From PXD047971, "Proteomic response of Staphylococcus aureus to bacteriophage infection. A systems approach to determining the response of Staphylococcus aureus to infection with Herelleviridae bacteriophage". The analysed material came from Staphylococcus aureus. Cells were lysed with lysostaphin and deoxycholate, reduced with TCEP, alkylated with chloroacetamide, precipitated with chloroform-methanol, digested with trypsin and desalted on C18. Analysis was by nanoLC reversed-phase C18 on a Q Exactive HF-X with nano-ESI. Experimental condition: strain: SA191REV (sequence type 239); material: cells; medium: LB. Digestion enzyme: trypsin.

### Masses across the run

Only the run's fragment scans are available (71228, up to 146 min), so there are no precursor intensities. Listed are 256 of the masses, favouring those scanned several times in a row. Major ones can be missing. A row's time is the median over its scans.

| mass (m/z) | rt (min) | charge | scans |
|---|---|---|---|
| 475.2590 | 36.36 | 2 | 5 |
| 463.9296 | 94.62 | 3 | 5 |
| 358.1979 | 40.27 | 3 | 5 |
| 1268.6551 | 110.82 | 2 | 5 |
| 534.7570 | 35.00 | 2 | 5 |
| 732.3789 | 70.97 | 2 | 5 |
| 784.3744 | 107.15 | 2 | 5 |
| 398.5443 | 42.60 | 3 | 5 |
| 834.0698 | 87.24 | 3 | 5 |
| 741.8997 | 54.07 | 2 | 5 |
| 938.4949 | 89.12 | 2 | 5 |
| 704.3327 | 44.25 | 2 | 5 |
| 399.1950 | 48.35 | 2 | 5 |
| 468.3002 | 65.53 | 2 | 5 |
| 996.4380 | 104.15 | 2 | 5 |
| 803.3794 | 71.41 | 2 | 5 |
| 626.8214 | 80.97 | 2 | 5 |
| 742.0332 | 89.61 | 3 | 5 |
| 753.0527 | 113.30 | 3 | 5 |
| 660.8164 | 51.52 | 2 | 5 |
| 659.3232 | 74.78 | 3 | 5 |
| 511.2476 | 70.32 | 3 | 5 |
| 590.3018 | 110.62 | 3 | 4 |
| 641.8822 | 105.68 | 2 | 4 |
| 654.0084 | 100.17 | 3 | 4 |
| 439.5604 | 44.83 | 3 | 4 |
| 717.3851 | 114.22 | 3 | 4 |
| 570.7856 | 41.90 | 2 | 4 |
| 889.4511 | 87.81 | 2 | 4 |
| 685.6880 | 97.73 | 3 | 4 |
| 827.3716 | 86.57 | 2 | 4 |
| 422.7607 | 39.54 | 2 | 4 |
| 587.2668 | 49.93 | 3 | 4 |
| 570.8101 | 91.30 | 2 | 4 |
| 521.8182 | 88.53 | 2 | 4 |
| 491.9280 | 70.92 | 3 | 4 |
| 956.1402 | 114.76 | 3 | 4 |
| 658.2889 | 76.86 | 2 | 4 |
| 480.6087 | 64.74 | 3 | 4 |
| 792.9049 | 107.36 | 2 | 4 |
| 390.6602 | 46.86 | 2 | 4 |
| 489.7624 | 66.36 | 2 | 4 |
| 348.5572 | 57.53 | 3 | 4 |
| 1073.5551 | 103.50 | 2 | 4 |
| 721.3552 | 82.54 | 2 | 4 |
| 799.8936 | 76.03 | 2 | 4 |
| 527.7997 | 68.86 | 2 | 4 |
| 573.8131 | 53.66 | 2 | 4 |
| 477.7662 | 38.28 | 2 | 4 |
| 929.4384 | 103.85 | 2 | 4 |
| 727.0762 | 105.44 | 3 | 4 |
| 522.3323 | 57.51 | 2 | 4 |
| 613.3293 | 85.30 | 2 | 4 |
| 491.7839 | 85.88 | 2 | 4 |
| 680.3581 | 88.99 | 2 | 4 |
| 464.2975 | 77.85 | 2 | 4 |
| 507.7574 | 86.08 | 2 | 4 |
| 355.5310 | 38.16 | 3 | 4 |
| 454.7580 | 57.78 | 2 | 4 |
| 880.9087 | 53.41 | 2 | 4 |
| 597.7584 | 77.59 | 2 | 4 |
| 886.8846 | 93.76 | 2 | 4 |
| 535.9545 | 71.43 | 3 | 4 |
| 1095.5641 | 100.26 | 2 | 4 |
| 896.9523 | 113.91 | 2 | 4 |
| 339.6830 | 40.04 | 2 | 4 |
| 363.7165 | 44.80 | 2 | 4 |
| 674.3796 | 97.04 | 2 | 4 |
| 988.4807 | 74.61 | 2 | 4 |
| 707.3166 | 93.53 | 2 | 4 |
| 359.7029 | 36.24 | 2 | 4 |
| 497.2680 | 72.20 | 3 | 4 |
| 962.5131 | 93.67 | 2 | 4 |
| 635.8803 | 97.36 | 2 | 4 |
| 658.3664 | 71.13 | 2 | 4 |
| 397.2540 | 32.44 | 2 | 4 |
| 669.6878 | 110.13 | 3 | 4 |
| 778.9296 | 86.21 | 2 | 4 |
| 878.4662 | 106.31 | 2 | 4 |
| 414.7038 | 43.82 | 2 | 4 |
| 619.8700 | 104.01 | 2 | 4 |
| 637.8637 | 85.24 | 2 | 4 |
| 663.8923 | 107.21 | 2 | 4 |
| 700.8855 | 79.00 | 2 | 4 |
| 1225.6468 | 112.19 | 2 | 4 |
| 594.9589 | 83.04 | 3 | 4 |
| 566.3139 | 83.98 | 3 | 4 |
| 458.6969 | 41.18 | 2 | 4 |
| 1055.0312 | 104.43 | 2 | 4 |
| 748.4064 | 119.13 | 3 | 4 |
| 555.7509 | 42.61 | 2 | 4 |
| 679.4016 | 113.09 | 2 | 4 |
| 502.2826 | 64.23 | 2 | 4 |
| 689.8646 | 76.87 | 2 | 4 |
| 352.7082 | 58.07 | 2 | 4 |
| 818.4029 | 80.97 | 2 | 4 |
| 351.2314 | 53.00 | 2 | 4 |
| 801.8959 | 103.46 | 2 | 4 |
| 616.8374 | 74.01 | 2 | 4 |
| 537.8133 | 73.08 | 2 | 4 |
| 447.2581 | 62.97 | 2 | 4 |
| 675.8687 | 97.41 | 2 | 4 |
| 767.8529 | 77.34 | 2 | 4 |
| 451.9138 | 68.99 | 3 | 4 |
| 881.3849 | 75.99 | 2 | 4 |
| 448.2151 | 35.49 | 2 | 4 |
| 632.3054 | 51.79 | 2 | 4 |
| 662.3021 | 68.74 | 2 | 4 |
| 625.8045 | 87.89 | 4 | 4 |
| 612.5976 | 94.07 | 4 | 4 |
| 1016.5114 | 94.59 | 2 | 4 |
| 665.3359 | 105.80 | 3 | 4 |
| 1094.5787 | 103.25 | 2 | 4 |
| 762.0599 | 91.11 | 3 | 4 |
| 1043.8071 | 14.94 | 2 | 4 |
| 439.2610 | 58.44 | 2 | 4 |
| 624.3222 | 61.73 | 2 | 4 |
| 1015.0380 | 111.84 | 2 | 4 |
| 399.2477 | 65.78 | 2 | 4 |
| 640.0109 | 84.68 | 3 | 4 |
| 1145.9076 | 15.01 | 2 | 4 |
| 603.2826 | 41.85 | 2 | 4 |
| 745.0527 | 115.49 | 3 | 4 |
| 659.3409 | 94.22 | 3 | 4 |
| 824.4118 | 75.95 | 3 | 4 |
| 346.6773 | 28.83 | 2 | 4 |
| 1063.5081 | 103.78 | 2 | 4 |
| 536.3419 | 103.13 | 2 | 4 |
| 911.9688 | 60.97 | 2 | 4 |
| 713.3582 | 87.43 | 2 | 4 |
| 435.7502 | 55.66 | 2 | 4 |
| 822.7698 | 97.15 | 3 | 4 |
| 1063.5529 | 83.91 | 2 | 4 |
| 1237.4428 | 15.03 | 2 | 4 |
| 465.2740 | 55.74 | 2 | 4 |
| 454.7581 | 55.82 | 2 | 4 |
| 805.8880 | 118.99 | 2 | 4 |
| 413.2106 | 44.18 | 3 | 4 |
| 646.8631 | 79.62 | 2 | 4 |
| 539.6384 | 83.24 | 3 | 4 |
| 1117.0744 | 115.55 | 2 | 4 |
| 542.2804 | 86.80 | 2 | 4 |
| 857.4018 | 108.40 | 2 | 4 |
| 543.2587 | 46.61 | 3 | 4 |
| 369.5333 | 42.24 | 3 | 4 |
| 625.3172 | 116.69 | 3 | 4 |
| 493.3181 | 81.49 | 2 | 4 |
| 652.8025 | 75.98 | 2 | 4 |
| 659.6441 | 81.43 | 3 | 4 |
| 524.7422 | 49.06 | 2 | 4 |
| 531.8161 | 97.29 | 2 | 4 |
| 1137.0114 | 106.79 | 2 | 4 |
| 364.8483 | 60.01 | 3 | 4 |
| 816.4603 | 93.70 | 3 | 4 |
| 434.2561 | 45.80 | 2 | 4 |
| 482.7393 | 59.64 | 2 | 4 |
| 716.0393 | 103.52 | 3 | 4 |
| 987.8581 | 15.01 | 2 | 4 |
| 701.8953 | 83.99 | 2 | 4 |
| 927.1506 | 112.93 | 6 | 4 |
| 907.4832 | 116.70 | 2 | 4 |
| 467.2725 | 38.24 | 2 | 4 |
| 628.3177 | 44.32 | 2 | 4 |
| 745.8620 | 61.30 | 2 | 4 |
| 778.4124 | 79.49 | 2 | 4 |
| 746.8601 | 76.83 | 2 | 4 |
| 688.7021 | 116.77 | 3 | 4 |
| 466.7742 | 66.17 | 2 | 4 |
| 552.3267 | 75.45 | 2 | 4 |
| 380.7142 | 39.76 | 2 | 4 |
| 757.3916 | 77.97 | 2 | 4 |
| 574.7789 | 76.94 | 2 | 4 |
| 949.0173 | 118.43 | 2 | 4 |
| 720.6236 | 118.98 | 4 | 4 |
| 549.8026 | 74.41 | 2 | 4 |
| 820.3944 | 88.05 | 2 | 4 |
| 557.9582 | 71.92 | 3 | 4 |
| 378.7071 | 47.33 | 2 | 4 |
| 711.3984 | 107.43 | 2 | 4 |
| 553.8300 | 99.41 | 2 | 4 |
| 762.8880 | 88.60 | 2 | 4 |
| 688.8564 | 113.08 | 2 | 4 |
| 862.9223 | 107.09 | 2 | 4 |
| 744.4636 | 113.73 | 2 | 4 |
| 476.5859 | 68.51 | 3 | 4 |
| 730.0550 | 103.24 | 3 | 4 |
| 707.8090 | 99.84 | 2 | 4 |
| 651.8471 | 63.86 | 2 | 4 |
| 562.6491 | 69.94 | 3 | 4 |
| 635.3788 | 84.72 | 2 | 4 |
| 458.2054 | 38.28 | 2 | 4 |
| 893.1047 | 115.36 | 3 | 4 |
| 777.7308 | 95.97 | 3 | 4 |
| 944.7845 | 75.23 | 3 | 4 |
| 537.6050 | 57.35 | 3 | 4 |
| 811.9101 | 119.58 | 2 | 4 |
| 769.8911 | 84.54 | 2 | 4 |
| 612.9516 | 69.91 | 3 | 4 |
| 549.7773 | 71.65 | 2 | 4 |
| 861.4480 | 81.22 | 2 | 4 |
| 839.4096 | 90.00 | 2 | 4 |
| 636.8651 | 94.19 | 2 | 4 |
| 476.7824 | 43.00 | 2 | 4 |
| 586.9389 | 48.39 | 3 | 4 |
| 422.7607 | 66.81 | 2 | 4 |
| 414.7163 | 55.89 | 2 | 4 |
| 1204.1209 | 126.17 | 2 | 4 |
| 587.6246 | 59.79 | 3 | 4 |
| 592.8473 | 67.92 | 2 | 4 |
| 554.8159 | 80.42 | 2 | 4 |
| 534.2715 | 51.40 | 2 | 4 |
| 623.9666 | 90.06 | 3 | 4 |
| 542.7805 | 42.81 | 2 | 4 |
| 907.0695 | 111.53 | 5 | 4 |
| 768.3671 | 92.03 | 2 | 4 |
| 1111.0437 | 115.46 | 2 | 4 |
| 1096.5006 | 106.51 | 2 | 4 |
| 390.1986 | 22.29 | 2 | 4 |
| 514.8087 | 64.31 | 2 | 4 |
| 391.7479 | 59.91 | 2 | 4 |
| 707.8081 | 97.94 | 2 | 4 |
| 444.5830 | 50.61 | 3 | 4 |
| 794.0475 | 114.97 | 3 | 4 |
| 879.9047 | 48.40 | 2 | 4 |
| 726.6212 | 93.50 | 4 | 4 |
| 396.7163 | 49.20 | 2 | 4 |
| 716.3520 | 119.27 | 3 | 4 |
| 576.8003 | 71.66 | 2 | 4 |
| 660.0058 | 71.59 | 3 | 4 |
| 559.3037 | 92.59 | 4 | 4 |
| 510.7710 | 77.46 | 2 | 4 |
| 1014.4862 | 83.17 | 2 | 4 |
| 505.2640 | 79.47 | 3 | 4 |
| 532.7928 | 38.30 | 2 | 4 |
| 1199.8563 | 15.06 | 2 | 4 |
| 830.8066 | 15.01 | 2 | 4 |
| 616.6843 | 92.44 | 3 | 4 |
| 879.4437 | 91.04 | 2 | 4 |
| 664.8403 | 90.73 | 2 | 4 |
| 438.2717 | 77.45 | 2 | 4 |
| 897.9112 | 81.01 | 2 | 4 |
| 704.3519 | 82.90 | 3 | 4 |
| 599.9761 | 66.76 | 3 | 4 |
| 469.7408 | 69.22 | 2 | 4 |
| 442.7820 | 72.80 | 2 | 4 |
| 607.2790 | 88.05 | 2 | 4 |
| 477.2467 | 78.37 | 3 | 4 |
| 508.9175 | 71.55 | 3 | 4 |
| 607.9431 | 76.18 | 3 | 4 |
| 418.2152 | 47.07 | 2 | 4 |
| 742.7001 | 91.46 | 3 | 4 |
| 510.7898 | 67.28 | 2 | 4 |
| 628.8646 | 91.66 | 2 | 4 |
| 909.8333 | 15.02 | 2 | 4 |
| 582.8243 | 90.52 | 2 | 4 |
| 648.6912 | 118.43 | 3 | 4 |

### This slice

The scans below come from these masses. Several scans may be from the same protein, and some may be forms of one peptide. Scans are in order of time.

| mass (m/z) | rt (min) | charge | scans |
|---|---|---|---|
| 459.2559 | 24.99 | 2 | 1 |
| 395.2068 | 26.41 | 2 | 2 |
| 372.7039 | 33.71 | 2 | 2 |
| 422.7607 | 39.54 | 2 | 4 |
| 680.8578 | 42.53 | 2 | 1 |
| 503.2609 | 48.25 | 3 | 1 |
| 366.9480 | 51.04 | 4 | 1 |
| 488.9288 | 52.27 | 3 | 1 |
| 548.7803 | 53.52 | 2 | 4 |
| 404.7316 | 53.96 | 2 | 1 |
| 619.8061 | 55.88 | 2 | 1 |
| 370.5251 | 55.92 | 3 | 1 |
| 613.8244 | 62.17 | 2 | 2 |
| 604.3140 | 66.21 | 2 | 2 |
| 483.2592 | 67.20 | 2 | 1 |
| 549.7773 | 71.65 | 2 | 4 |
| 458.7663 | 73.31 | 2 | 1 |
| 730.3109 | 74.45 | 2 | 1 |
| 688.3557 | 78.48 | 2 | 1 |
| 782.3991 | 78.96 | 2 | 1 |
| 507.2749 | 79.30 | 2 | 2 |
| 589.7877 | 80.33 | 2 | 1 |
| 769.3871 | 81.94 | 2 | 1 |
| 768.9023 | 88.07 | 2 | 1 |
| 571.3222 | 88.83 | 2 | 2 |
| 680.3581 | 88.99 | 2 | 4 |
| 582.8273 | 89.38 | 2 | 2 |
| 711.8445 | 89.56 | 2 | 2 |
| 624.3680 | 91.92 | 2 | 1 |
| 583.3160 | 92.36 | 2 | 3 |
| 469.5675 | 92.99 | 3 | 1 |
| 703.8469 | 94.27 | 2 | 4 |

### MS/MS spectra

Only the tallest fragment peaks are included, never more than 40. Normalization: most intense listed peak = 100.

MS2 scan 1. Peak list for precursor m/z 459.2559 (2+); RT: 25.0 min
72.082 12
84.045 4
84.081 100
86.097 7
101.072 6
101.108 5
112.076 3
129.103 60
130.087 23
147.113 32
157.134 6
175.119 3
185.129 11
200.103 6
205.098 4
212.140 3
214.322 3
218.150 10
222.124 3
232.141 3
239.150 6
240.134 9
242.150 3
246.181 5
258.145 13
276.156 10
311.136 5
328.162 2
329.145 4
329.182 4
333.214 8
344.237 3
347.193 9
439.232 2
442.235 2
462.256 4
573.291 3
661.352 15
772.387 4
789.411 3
ID: KQAQESVK
Posterior probability: 0.99
Protein: Small ribosomal subunit protein uS2 (rpsB, P66543)
Interpreted peaks:
  147.113 y1
  246.181 y2
  333.214 y3
  462.256 y4
  661.352 y6
  789.411 y7
  129.103 y1-H2O
  130.087 y1-NH3
  573.291 y5-NH3
  772.387 y7-NH3
  239.150 b2-H2O
  240.134 b2-NH3
  439.232 b4-NH3
  101.108 a1
  311.136 internal AQE-H2O
  328.162 internal QAQ
  329.145 internal AQE
  72.082 imm V
  84.045 imm E-H2O
  84.081 imm K-NH3
  101.072 imm Q

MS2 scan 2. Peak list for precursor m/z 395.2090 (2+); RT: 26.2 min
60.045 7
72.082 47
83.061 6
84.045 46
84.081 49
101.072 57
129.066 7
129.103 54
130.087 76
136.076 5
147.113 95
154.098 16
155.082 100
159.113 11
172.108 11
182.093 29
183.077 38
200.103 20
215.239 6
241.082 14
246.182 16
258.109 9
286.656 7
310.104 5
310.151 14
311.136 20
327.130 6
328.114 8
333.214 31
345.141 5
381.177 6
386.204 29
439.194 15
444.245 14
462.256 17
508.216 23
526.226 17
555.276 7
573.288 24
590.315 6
Relative to scan 1, the neutral mass is about 128.09 Da lighter. Shared peaks include that scan's y1, y2, y3 and y4.
ID: QAQESVK
Posterior probability: 0.99
Protein: Small ribosomal subunit protein uS2 (rpsB, P66543)
Interpreted peaks:
  147.113 y1
  246.182 y2
  333.214 y3
  462.256 y4
  590.315 y5
  200.103 b2
  129.103 y1-H2O
  130.087 y1-NH3
  444.245 y4-H2O
  573.288 y5-NH3
  286.656 y5-H2O^2
  182.093 b2-H2O
  183.077 b2-NH3
  310.151 b3-H2O
  311.136 b3-NH3
  439.194 b4-H2O
  526.226 b5-H2O
  101.072 a1
  172.108 a2
  386.204 parent-H2O^2
  258.109 internal QE
  327.130 internal QES-H2O
  345.141 internal QES
  60.045 imm S
  72.082 imm V
  84.045 imm E-H2O
  84.081 imm K-NH3

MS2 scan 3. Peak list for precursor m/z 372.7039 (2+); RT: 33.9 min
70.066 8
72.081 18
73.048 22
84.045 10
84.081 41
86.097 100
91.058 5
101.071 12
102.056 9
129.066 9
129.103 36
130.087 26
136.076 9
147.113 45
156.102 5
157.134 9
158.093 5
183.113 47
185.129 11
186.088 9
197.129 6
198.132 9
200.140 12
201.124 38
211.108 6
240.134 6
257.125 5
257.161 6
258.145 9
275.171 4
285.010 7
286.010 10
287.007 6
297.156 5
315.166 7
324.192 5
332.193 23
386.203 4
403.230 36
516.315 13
ID: NAIAEAR
Posterior probability: 0.60
Protein: Small ribosomal subunit protein uS2 (rpsB, P66543), if the peptide is right
Interpreted peaks:
  186.088 b2
  158.093 a2
  84.045 imm E-H2O
  86.097 imm L/I
  102.056 imm E

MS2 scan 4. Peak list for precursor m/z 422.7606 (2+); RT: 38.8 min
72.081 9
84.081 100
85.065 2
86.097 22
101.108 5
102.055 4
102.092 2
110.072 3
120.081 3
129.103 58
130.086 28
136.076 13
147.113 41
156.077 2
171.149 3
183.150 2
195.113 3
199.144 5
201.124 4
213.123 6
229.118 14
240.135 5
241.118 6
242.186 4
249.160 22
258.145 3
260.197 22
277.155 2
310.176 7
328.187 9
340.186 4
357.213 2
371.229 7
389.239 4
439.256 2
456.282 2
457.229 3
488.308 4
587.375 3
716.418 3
ID: KEVVELK
Posterior probability: 0.99
Protein: Small ribosomal subunit protein uS2 (rpsB, P66543)
Interpreted peaks:
  147.113 y1
  260.197 y2
  389.239 y3
  488.308 y4
  587.375 y5
  716.418 y6
  258.145 b2
  357.213 b3
  456.282 b4
  129.103 y1-H2O
  130.086 y1-NH3
  242.186 y2-H2O
  371.229 y3-H2O
  240.135 b2-H2O
  241.118 b2-NH3
  340.186 b3-NH3
  439.256 b4-NH3
  101.108 a1
  310.176 internal EVV-H2O
  328.187 internal EVV
  457.229 internal EVVE
  72.081 imm V
  84.081 imm K-NH3
  86.097 imm L/I
  102.055 imm E

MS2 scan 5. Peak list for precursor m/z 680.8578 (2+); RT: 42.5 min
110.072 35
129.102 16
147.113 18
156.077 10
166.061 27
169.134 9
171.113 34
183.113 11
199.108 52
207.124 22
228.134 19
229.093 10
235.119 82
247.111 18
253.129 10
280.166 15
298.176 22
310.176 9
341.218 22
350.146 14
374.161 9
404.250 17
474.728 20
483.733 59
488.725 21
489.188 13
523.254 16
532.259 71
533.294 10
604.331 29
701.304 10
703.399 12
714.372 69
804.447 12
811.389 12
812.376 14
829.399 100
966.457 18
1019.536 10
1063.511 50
ID: INNGGTTVAEGTVK
Posterior probability: 0.90
Protein: Mechanosensitive ion channel family protein (JX572_01705, A0A898CQ98)
Interpreted peaks:
  147.113 y1
  404.250 y4
  533.294 y5
  604.331 y6
  703.399 y7
  804.447 y8
  1019.536 y11
  228.134 b2
  129.102 y1-H2O
  811.389 b9-NH3

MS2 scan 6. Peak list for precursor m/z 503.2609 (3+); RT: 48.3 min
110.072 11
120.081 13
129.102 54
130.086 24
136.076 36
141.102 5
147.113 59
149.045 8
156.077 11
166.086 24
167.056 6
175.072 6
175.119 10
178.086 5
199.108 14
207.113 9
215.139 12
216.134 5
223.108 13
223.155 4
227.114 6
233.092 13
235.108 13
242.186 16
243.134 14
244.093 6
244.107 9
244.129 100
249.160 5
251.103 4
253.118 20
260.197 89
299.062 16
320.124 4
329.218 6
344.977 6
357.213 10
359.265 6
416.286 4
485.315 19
ID: unassigned

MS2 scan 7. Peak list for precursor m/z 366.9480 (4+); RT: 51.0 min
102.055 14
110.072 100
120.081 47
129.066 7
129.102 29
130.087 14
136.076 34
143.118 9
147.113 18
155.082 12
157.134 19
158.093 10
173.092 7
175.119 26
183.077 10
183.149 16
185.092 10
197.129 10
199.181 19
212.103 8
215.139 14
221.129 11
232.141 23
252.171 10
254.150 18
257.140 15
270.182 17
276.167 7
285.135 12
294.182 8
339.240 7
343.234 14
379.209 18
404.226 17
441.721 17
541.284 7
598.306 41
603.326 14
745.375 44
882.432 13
ID: LLEAGVHFGHQTR
Posterior probability: 0.99
Protein: Small ribosomal subunit protein uS2 (rpsB, P66543)
Interpreted peaks:
  175.119 y1
  276.167 y2
  404.226 y3
  541.284 y4
  598.306 y5
  745.375 y6
  882.432 y7
  441.721 y7^2
  158.093 y1-NH3
  199.181 a2
  129.066 internal AG
  257.140 internal HF-CO
  285.135 internal HF
  102.055 imm E
  110.072 imm H
  120.081 imm F

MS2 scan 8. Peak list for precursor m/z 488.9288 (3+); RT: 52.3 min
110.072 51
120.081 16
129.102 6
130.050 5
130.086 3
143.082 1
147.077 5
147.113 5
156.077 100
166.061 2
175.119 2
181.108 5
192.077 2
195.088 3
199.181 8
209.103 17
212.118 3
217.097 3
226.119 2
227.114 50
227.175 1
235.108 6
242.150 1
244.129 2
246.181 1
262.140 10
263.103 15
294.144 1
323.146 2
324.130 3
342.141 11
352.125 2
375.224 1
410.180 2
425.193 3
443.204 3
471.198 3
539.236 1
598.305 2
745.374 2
ID: LLEAGVHFGHQTR
Posterior probability: 0.35
Alternative assignments: MVRQYDAKPLDK as its M+1 isotope, probability 0.25
More than one sequence is compatible with the scan.
Protein: Small ribosomal subunit protein uS2 (rpsB, P66543), if the peptide is right
Interpreted peaks for the first candidate:
  175.119 y1
  598.305 y5
  745.374 y6
  227.175 b2
  262.140 y4-H2O^2
  199.181 a2
  323.146 internal GHQ
  110.072 imm H
  120.081 imm F

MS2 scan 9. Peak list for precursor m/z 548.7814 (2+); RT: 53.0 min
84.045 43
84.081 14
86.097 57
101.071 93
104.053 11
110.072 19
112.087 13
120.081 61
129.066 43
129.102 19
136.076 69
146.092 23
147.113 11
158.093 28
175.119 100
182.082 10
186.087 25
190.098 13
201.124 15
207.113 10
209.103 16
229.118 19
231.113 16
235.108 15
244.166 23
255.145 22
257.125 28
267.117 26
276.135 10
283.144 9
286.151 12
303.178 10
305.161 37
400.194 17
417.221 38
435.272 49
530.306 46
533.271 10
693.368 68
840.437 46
ID: AGQFYINQR
Posterior probability: 0.99
Protein: Small ribosomal subunit protein uS2 (rpsB, P66543)
Interpreted peaks:
  175.119 y1
  303.178 y2
  417.221 y3
  530.306 y4
  693.368 y5
  840.437 y6
  129.066 b2
  257.125 b3
  158.093 y1-NH3
  286.151 y2-NH3
  400.194 y3-NH3
  101.071 a2
  186.087 internal GQ
  276.135 internal QF
  84.045 imm Q-NH3
  86.097 imm L/I
  112.087 imm R-NH3
  120.081 imm F
  136.076 imm Y

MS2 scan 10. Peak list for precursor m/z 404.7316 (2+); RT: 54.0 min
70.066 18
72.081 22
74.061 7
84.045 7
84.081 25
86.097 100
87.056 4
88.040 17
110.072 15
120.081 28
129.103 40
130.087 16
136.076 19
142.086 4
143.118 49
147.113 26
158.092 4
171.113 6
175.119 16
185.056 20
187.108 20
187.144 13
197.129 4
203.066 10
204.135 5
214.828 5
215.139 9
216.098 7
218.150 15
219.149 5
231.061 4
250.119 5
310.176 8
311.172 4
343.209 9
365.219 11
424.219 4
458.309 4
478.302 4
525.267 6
ID: GILTNYK
Posterior probability: 0.40
Alternative assignments: GLLTNYK, probability 0.40
Mass alone cannot separate the I and L versions.
Protein: Small ribosomal subunit protein uS2 (rpsB, P66543)
Interpreted peaks for the first candidate:
  147.113 y1
  310.176 y2
  424.219 y3
  525.267 y4
  171.113 b2
  129.103 y1-H2O
  130.087 y1-NH3
  143.118 a2
  74.061 imm T
  84.081 imm K-NH3
  86.097 imm L/I
  87.056 imm N
  136.076 imm Y

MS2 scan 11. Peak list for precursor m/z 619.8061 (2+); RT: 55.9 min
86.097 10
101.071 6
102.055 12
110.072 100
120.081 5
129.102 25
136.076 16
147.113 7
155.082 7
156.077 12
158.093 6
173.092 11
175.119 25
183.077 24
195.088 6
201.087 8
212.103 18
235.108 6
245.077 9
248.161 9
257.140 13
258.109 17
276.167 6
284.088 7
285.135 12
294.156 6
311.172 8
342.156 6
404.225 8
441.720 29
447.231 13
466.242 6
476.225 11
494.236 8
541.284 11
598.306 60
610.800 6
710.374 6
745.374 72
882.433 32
Against scan 7, the neutral mass is about 226.17 Da lighter. The peaks in common include scan 7's y1, y2, y3, y4, y5, y6, y7 and y7^2.
ID: EAGVHFGHQTR
Posterior probability: 0.99
Protein: Small ribosomal subunit protein uS2 (rpsB, P66543)
Interpreted peaks:
  175.119 y1
  276.167 y2
  404.225 y3
  541.284 y4
  598.306 y5
  745.374 y6
  882.433 y7
  441.720 y7^2
  201.087 b2
  258.109 b3
  494.236 b5
  158.093 y1-NH3
  183.077 b2-H2O
  476.225 b5-H2O
  102.055 a1
  173.092 a2
  466.242 a5
  610.800 parent-H2O^2
  195.088 internal GH
  257.140 internal HF-CO
  285.135 internal HF
  294.156 internal GVH
  342.156 internal HFG
  101.071 imm Q
  110.072 imm H
  120.081 imm F

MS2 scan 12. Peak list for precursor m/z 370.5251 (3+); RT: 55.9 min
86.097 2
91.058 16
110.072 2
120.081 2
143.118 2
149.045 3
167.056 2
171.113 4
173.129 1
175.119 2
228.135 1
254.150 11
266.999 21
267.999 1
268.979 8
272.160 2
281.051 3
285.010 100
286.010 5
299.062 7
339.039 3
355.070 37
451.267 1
ID: AGVHFGHQTR
Posterior probability: 0.60
Protein: Small ribosomal subunit protein uS2 (rpsB, P66543), if the peptide is right
Interpreted peaks:
  175.119 y1
  228.135 b3
  110.072 imm H
  120.081 imm F

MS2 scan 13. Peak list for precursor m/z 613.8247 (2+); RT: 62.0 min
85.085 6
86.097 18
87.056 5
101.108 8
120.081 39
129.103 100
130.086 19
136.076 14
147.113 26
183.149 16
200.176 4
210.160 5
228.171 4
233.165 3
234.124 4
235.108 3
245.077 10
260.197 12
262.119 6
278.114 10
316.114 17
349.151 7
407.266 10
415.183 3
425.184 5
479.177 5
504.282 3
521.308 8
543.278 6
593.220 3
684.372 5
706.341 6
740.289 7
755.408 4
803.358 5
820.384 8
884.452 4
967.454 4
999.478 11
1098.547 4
ID: KVDEAYNFLK
Posterior probability: 0.99
Protein: Small ribosomal subunit protein uS2 (rpsB, P66543)
Interpreted peaks:
  147.113 y1
  260.197 y2
  407.266 y3
  521.308 y4
  684.372 y5
  755.408 y6
  884.452 y7
  999.478 y8
  1098.547 y9
  228.171 b2
  543.278 b5
  706.341 b6
  820.384 b7
  967.454 b8
  129.103 y1-H2O
  130.086 y1-NH3
  504.282 y4-NH3
  210.160 b2-H2O
  803.358 b7-NH3
  101.108 a1
  200.176 a2
  234.124 internal NF-CO
  235.108 internal AY
  245.077 internal DE
  262.119 internal NF
  278.114 internal YN
  316.114 internal DEA
  349.151 internal AYN
  415.183 internal VDEA
  425.184 internal YNF
  479.177 internal DEAY
  86.097 imm L/I
  87.056 imm N
  120.081 imm F
  136.076 imm Y

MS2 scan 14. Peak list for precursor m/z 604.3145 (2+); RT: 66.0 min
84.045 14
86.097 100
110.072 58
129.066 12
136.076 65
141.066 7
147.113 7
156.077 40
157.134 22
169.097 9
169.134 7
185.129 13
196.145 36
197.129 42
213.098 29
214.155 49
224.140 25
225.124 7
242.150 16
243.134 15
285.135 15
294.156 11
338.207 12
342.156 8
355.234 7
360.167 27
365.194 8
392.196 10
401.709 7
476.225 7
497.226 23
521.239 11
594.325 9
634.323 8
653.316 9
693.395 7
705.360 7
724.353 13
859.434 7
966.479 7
ID: QLLEAGVHFGH
Posterior probability: 0.99
Protein: Small ribosomal subunit protein uS2 (rpsB, P66543)
Interpreted peaks:
  156.077 y1
  213.098 y2
  360.167 y3
  497.226 y4
  653.316 y6
  724.353 y7
  966.479 y9
  242.150 b2
  355.234 b3
  342.156 y3-H2O
  224.140 b2-H2O
  225.124 b2-NH3
  338.207 b3-NH3
  594.325 b6-H2O
  693.395 b7-H2O
  214.155 a2
  129.066 internal AG
  243.134 internal LE
  285.135 internal HF
  294.156 internal GVH
  365.194 internal AGVH
  84.045 imm E-H2O
  86.097 imm L/I
  110.072 imm H

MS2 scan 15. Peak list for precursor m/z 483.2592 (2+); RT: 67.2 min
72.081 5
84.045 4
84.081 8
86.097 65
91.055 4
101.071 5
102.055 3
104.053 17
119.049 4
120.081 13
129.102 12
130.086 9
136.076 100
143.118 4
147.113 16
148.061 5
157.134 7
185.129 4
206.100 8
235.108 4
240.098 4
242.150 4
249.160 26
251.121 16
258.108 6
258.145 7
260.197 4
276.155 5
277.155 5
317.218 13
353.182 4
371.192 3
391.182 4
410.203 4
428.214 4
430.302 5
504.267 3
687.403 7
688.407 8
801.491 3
ID: MFLQEGIK
Posterior probability: 0.99
Protein: Mechanosensitive ion channel family protein (JX572_01705, A0A898CQ98)
Interpreted peaks:
  147.113 y1
  260.197 y2
  317.218 y3
  687.403 y6
  129.102 y1-H2O
  130.086 y1-NH3
  251.121 a2
  353.182 internal LQE-H2O
  371.192 internal LQE
  428.214 internal LQEG
  84.045 imm E-H2O
  84.081 imm K-NH3
  86.097 imm L/I
  101.071 imm Q
  102.055 imm E
  104.053 imm M
  120.081 imm F

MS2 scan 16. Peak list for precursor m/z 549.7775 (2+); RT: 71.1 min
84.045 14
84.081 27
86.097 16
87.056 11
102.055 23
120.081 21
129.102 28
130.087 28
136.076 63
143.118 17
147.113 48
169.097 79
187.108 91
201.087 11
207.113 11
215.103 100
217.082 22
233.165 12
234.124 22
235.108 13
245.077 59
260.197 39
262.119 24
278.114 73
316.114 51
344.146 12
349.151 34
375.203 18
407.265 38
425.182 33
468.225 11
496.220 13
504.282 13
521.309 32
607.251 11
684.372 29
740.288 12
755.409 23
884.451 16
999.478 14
Relative to scan 13, this peptide measures about 128.09 Da lighter. Recurring here: scan 13's y1, y2, y3, y4, y5, y6, y7 and y8.
ID: VDEAYNFLK
Posterior probability: 0.99
Protein: Small ribosomal subunit protein uS2 (rpsB, P66543)
Interpreted peaks:
  147.113 y1
  260.197 y2
  407.265 y3
  521.309 y4
  684.372 y5
  755.409 y6
  884.451 y7
  999.478 y8
  215.103 b2
  344.146 b3
  129.102 y1-H2O
  130.087 y1-NH3
  504.282 y4-NH3
  187.108 a2
  201.087 internal EA
  207.113 internal AY-CO
  217.082 internal DE-CO
  234.124 internal NF-CO
  235.108 internal AY
  245.077 internal DE
  262.119 internal NF
  278.114 internal YN
  316.114 internal DEA
  349.151 internal AYN
  375.203 internal NFL
  425.182 internal YNF
  496.220 internal AYNF
  84.045 imm E-H2O
  84.081 imm K-NH3
  86.097 imm L/I
  87.056 imm N
  102.055 imm E
  120.081 imm F
  136.076 imm Y

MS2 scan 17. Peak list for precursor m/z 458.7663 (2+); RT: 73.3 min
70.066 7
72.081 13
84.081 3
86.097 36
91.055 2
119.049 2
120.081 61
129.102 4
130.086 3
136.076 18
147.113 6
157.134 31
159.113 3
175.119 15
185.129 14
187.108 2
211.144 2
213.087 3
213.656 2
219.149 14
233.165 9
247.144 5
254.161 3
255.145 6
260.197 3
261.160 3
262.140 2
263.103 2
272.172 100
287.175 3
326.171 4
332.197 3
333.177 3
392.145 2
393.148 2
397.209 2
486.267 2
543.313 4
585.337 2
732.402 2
ID: ALFVVDPR
Posterior probability: 0.95
Protein: Small ribosomal subunit protein uS2 (rpsB, P66543)
Interpreted peaks:
  175.119 y1
  272.172 y2
  486.267 y4
  585.337 y5
  732.402 y6
  185.129 b2
  332.197 b3
  254.161 y2-H2O
  255.145 y2-NH3
  157.134 a2
  213.087 internal DP
  219.149 internal FV-CO
  233.165 internal LF-CO
  247.144 internal FV
  261.160 internal LF
  70.066 imm P
  72.081 imm V
  86.097 imm L/I
  120.081 imm F

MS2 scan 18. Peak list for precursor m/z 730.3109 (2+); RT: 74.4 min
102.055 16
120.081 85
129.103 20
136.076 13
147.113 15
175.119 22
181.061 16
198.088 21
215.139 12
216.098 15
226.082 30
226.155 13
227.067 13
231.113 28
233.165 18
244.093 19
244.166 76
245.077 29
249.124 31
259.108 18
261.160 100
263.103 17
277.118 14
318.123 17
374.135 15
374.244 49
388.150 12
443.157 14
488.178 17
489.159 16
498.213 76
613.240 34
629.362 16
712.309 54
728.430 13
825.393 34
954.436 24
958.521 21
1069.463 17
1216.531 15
ID: QDFDEIVDYC[Carbamidomethyl]R
Posterior probability: 0.99
Protein: HAD family hydrolase (QU38_13015, A0AA40JL57)
Interpreted peaks:
  175.119 y1
  498.213 y3
  613.240 y4
  712.309 y5
  825.393 y6
  954.436 y7
  1069.463 y8
  1216.531 y9
  244.093 b2
  318.123 y2-NH3
  226.082 b2-H2O
  227.067 b2-NH3
  374.135 b3-NH3
  488.178 b4-H2O
  489.159 b4-NH3
  216.098 a2
  245.077 internal DE
  263.103 internal DF
  102.055 imm E
  120.081 imm F
  136.076 imm Y

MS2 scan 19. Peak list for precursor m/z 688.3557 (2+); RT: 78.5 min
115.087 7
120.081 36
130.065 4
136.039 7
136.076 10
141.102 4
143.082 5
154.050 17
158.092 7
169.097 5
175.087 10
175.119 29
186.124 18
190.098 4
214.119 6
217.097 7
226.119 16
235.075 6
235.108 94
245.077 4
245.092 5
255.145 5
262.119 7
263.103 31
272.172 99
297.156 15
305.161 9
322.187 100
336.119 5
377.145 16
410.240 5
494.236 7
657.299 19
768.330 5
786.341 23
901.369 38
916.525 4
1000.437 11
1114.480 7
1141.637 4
ID: SM[Oxidation]PQALFVVDPR
Posterior probability: 0.90
Protein: Small ribosomal subunit protein uS2 (rpsB, P66543)
Interpreted peaks:
  175.119 y1
  272.172 y2
  916.525 y8
  1141.637 y10
  235.075 b2
  158.092 y1-NH3
  255.145 y2-NH3
  297.156 internal PQA
  410.240 internal PQAL
  120.081 imm F
Likely co-fragmented peptide: DFNVDEYGDFR/2 at m/z 688.79, with b2 263.103, y2 322.187, b3 377.145, y4 494.236, y5 657.299, y6 786.341, y7 901.369, y8 1000.437, y9 1114.480

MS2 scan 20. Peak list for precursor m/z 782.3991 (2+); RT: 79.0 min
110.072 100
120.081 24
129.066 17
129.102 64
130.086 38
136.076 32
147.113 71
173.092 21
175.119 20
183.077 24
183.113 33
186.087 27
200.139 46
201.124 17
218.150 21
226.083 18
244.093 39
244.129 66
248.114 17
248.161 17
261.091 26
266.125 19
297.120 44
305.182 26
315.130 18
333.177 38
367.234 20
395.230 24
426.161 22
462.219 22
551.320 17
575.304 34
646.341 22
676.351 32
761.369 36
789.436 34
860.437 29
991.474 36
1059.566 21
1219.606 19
ID: SGVMEGNVITAEEVK as its M+1 isotope
Posterior probability: 0.85
Protein: Large ribosomal subunit protein uL10 (rplJ, P66048)
Interpreted peaks:
  147.113 y1
  575.304 y5
  676.351 y6
  789.436 y7
  1059.566 y10
  244.129 b3
  129.102 y1-H2O
  130.086 y1-NH3
Likely co-fragmented peptide: EANEMMVDALEDAK/2 at m/z 783.34, with y2 218.150, b3 315.130, y3 333.177, y4 462.219, y6 646.341, y7 761.369, y8 860.437, y9 991.474

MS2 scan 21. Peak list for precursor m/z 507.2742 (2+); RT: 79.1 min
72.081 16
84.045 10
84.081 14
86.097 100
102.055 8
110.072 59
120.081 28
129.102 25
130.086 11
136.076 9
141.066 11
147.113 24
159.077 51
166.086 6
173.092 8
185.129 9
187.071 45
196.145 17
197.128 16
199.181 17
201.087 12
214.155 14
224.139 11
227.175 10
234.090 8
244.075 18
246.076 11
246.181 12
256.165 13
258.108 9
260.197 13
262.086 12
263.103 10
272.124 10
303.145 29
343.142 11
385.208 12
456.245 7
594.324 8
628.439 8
ID: unidentified

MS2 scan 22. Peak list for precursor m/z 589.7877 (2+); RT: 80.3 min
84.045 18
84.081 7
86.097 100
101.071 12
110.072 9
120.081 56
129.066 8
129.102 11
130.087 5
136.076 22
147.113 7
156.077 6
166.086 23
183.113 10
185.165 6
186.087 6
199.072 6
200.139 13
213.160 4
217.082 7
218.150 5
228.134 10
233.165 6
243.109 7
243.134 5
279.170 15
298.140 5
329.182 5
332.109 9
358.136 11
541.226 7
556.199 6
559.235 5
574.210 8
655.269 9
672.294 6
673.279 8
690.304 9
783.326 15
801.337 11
ID: QVSEDGGQVLF
Posterior probability: 0.99
Protein: Small ribosomal subunit protein uS2 (rpsB, P66543)
Interpreted peaks:
  166.086 y1
  279.170 y2
  228.134 b2
  559.235 b5
  673.279 b7
  801.337 b8
  298.140 b3-NH3
  541.226 b5-H2O
  655.269 b7-H2O
  783.326 b8-H2O
  101.071 a1
  200.139 a2
  185.165 internal VL-CO
  186.087 internal GQ
  199.072 internal SE-H2O
  213.160 internal VL
  217.082 internal SE
  243.109 internal GGQ
  332.109 internal SED
  358.136 internal DGGQ
  84.045 imm E-H2O
  86.097 imm L/I
  120.081 imm F

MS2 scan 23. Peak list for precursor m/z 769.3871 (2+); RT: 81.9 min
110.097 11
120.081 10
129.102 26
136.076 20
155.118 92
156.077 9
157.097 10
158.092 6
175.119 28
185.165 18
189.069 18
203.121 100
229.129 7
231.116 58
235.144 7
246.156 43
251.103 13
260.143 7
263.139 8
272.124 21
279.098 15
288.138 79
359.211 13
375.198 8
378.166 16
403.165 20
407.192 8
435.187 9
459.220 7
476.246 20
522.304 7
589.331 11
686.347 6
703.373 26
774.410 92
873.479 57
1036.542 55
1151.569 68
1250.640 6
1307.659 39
ID: VMGVDYVANITEAR
Posterior probability: 0.99
Protein: HAD family hydrolase (QU38_13015, A0AA40JL57)
Interpreted peaks:
  175.119 y1
  246.156 y2
  375.198 y3
  476.246 y4
  589.331 y5
  703.373 y6
  774.410 y7
  873.479 y8
  1036.542 y9
  1151.569 y10
  1250.640 y11
  1307.659 y12
  231.116 b2
  288.138 b3
  158.092 y1-NH3
  229.129 y2-NH3
  459.220 y4-NH3
  686.347 y6-NH3
  203.121 a2
  260.143 a3
  129.102 internal GV-CO
  157.097 internal GV
  189.069 internal MG
  235.144 internal YV-CO
  251.103 internal DY-CO
  263.139 internal YV
  272.124 internal GVD
  279.098 internal DY
  378.166 internal VDY
  403.165 internal MGVD
  435.187 internal GVDY
  136.076 imm Y

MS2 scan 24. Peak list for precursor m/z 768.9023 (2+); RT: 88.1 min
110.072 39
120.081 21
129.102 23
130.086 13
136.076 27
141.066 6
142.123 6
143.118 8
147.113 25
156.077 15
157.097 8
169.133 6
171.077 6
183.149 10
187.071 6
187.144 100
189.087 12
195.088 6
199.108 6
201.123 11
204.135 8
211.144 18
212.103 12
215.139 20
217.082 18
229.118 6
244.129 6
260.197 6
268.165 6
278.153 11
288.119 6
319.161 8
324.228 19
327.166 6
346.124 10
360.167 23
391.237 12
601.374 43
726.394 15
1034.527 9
ID: TISEEYNVPLLMK
Posterior probability: 0.90
Protein: Protein NrdI (nrdI, P0C1S2)
Interpreted peaks:
  147.113 y1
  278.153 y2
  391.237 y3
  601.374 y5
  215.139 b2
  129.102 y1-H2O
  130.086 y1-NH3
  187.144 a2
  183.149 internal PL-CO
  189.087 internal SE-CO
  201.123 internal IS
  211.144 internal PL
  217.082 internal SE
  324.228 internal PLL
  346.124 internal SEE
  136.076 imm Y

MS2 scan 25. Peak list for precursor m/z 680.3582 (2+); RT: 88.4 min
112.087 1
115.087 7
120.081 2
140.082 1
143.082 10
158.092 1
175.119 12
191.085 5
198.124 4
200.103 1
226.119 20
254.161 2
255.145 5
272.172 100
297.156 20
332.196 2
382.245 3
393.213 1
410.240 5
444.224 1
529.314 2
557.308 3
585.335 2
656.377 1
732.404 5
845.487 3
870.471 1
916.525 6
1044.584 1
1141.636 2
Relative to scan 19, the neutral mass is about 15.99 Da lighter. The peaks in common include scan 19's y1, y2, y8 and y10.
ID: SMPQALFVVDPR
Posterior probability: 0.99
Protein: Small ribosomal subunit protein uS2 (rpsB, P66543)
Interpreted peaks:
  175.119 y1
  272.172 y2
  585.335 y5
  732.404 y6
  845.487 y7
  916.525 y8
  1044.584 y9
  1141.636 y10
  158.092 y1-NH3
  254.161 y2-H2O
  255.145 y2-NH3
  191.085 a2
  198.124 internal PQ-CO
  200.103 internal QA
  226.119 internal PQ
  297.156 internal PQA
  332.196 internal ALF
  410.240 internal PQAL
  557.308 internal PQALF
  656.377 internal PQALFV
  112.087 imm R-NH3
  120.081 imm F

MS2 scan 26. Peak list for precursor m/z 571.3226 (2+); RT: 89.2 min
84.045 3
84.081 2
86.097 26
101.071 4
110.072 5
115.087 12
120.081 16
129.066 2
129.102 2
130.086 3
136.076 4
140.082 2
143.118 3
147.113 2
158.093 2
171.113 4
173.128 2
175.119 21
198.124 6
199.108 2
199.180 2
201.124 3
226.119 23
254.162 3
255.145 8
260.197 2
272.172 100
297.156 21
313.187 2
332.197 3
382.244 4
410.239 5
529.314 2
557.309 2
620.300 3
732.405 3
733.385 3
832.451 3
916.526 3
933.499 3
Against scan 25, the neutral mass is about 218.07 Da lighter. Recurring here: scan 25's y1, y2, y6 and y8.
ID: PQALFVVDPR
Posterior probability: 0.99
Protein: Small ribosomal subunit protein uS2 (rpsB, P66543)
Interpreted peaks:
  175.119 y1
  272.172 y2
  732.405 y6
  916.526 y8
  226.119 b2
  297.156 b3
  410.239 b4
  557.309 b5
  158.093 y1-NH3
  254.162 y2-H2O
  255.145 y2-NH3
  198.124 a2
  382.244 a4
  529.314 a5
  313.187 internal QAL
  332.197 internal ALF
  84.045 imm Q-NH3
  86.097 imm L/I
  101.071 imm Q
  120.081 imm F

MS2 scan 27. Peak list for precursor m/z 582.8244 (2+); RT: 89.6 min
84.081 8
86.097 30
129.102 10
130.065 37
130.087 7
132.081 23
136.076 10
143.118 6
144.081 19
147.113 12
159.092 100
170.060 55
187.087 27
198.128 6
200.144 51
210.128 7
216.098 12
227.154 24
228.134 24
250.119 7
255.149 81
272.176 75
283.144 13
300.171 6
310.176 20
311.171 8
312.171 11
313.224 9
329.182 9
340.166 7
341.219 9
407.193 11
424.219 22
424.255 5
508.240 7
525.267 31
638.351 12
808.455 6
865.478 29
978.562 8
ID: WLGGLLTNYK
Posterior probability: 0.65
Alternative assignments: WLGGILTNYK, probability 0.35
Mass alone cannot separate the I and L versions.
Protein: Small ribosomal subunit protein uS2 (rpsB, P66543)
Interpreted peaks for the first candidate:
  147.113 y1
  310.176 y2
  424.219 y3
  525.267 y4
  638.351 y5
  808.455 y7
  865.478 y8
  978.562 y9
  300.171 b2
  129.102 y1-H2O
  130.087 y1-NH3
  407.193 y3-NH3
  508.240 y4-NH3
  272.176 a2
  216.098 internal TN
  228.134 internal LGG
  311.171 internal LTN-H2O
  329.182 internal LTN
  341.219 internal LGGL
  84.081 imm K-NH3
  86.097 imm L/I
  136.076 imm Y
  159.092 imm W

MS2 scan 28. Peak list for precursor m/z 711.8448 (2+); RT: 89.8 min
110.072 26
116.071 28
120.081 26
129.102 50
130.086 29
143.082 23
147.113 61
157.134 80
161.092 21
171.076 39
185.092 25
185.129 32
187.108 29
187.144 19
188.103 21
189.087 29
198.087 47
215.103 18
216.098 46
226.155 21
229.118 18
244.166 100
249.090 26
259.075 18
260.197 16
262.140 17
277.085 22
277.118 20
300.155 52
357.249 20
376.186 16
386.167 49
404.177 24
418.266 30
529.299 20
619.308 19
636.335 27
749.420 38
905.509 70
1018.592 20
ID: M[Oxidation]EEDGLFEVLPK
Posterior probability: 0.90
Protein: Small ribosomal subunit protein uS2 (rpsB, P66543)
Interpreted peaks:
  147.113 y1
  244.166 y2
  357.249 y3
  277.085 b2
  129.102 y1-H2O
  130.086 y1-NH3
  226.155 y2-H2O
  259.075 b2-H2O
  249.090 a2
  376.186 internal FEV
  120.081 imm F

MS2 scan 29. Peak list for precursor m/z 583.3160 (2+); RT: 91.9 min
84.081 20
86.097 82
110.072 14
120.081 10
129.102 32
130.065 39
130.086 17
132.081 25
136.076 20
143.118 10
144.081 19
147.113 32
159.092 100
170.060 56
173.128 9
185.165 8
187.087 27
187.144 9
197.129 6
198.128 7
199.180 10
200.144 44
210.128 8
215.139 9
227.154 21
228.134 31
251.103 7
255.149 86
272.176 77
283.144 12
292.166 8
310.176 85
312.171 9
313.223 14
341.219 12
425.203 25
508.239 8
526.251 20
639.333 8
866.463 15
ID: WLGGLLTN[Deamidated]YK
Posterior probability: 0.75
Alternative assignments: WLGGILTN[Deamidated]YK, probability 0.25
Mass alone cannot separate the I and L versions.
Protein: Small ribosomal subunit protein uS2 (rpsB, P66543)
Interpreted peaks for the first candidate:
  147.113 y1
  310.176 y2
  425.203 y3
  526.251 y4
  639.333 y5
  866.463 y8
  129.102 y1-H2O
  130.086 y1-NH3
  292.166 y2-H2O
  508.239 y4-H2O
  272.176 a2
  187.144 internal LT-CO
  197.129 internal LT-H2O
  215.139 internal LT
  228.134 internal LGG
  341.219 internal LGGL
  84.081 imm K-NH3
  86.097 imm L/I
  136.076 imm Y
  159.092 imm W

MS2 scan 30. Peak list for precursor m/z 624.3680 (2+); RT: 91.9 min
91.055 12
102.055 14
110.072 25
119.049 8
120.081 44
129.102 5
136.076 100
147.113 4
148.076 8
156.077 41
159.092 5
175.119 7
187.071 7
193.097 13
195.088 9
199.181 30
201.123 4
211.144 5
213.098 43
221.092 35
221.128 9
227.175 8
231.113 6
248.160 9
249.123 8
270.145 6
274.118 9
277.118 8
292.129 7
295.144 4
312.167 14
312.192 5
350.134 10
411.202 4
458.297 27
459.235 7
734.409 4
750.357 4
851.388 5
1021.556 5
ID: IISSLFEPLTK
Posterior probability: 0.60
Protein: Mechanosensitive ion channel family protein (JX572_01705, A0A898CQ98), if the peptide is right
Interpreted peaks:
  147.113 y1
  248.160 y2
  458.297 y4
  734.409 y6
  1021.556 y9
  227.175 b2
  129.102 y1-H2O
  199.181 a2
  312.192 internal PLT
  102.055 imm E
  120.081 imm F

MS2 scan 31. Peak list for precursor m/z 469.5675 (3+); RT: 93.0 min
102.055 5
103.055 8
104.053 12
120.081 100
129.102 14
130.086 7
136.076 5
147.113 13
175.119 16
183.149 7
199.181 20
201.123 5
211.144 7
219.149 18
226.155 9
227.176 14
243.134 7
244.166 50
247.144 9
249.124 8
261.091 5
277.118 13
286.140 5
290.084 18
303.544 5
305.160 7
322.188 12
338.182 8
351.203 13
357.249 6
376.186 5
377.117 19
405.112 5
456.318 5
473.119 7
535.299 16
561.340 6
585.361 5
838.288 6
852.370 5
Against scan 28, this peptide measures about 15.99 Da lighter. Recurring here: scan 28's y1, y2 and y3. Moved by the same mass: that scan's b2 to 261.091.
ID: MEEDGLFEVLPK
Posterior probability: 0.99
Protein: Small ribosomal subunit protein uS2 (rpsB, P66543)
Interpreted peaks:
  147.113 y1
  244.166 y2
  357.249 y3
  456.318 y4
  585.361 y5
  261.091 b2
  129.102 y1-H2O
  130.086 y1-NH3
  226.155 y2-H2O
  183.149 internal LP-CO
  211.144 internal LP
  249.124 internal FE-CO
  277.118 internal FE
  286.140 internal DGL
  376.186 internal FEV
  102.055 imm E
  104.053 imm M
  120.081 imm F

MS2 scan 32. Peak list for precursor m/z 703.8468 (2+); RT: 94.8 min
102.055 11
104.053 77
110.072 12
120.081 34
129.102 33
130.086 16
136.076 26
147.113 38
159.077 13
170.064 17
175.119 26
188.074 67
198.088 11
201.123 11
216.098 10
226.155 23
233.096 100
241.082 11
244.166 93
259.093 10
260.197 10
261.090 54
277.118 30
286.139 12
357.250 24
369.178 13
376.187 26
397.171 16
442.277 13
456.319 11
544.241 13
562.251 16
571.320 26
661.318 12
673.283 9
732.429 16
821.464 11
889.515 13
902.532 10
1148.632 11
The same neutral mass as scan 31, at another charge, but 2 min later. Shared peaks include scan 31's b2, y1, y2, y3 and y4.
ID: MEEDGLFEVLPK
Posterior probability: 0.99
Protein: Small ribosomal subunit protein uS2 (rpsB, P66543)
Interpreted peaks:
  147.113 y1
  244.166 y2
  357.250 y3
  456.319 y4
  732.429 y6
  902.532 y8
  261.090 b2
  129.102 y1-H2O
  130.086 y1-NH3
  226.155 y2-H2O
  233.096 a2
  241.082 internal EE-H2O
  259.093 internal EE
  277.118 internal FE
  286.139 internal DGL
  376.187 internal FEV
  102.055 imm E
  104.053 imm M
  120.081 imm F

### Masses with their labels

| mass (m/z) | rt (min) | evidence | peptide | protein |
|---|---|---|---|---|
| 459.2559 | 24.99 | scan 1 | KQAQESVK | rpsB |
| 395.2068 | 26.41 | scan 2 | QAQESVK | rpsB |
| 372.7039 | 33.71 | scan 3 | NAIAEAR (uncertain) | rpsB, if the peptide is right |
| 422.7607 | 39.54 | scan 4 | KEVVELK | rpsB |
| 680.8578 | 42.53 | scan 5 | INNGGTTVAEGTVK | Mechanosensitive ion channel family protein (A0A898CQ98) |
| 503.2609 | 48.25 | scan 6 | unassigned | - |
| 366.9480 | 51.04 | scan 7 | LLEAGVHFGHQTR | rpsB |
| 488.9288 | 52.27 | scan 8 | LLEAGVHFGHQTR (only a guess) | rpsB, if the peptide is right |
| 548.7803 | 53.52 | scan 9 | AGQFYINQR | rpsB |
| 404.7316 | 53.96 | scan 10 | GILTNYK (I or L uncertain) | rpsB |
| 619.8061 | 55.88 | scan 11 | EAGVHFGHQTR | rpsB |
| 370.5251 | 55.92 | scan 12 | AGVHFGHQTR (uncertain) | rpsB, if the peptide is right |
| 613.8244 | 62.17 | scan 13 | KVDEAYNFLK | rpsB |
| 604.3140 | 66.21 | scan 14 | QLLEAGVHFGH | rpsB |
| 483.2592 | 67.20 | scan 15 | MFLQEGIK | Mechanosensitive ion channel family protein (A0A898CQ98) |
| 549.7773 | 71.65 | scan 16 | VDEAYNFLK | rpsB |
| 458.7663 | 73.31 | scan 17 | ALFVVDPR | rpsB |
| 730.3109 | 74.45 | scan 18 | QDFDEIVDYC[Carbamidomethyl]R | HAD family hydrolase (A0AA40JL57) |
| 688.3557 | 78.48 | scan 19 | SM[Oxidation]PQALFVVDPR | rpsB |
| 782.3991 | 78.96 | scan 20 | SGVMEGNVITAEEVK as its M+1 isotope | rplJ |
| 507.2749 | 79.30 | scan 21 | unassigned | - |
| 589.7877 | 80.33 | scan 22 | QVSEDGGQVLF | rpsB |
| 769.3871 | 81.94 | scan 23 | VMGVDYVANITEAR | HAD family hydrolase (A0AA40JL57) |
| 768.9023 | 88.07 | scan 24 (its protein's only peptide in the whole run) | TISEEYNVPLLMK | nrdI (rests on one peptide) |
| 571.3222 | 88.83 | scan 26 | PQALFVVDPR | rpsB |
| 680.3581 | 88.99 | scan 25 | SMPQALFVVDPR | rpsB |
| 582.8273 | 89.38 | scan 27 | WLGGLLTNYK (I or L uncertain) | rpsB |
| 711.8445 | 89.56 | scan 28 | M[Oxidation]EEDGLFEVLPK | rpsB |
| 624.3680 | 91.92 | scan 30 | IISSLFEPLTK (uncertain) | Mechanosensitive ion channel family protein (A0A898CQ98), if the peptide is right |
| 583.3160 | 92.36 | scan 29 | WLGGLLTN[Deamidated]YK (I or L uncertain) | rpsB |
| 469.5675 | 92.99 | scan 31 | MEEDGLFEVLPK | rpsB |
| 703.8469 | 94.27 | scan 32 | MEEDGLFEVLPK | rpsB |

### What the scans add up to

- Scans 1, 2, 4, 7, 9, 10, 11, 13, 14, 16, 17, 19, 22, 25, 26, 27, 28, 29, 31 and 32: 16 peptides of Small ribosomal subunit protein uS2 (rpsB, P66543). These scans cover residues 8-21, 49-69, 74-81, 87-105, 120-138 and 156-167 of its 255 residues. Scans 3, 8 and 12 may belong here too.
- Scans 5 and 15: 2 peptides of Mechanosensitive ion channel family protein (JX572_01705, A0A898CQ98). These scans cover residues 143-156 and 270-277 of its 293 residues. Scan 30 may belong here too.
- Scans 18 and 23: 2 peptides of HAD family hydrolase (QU38_13015, A0AA40JL57). These scans cover residues 92-102 and 153-166 of its 267 residues.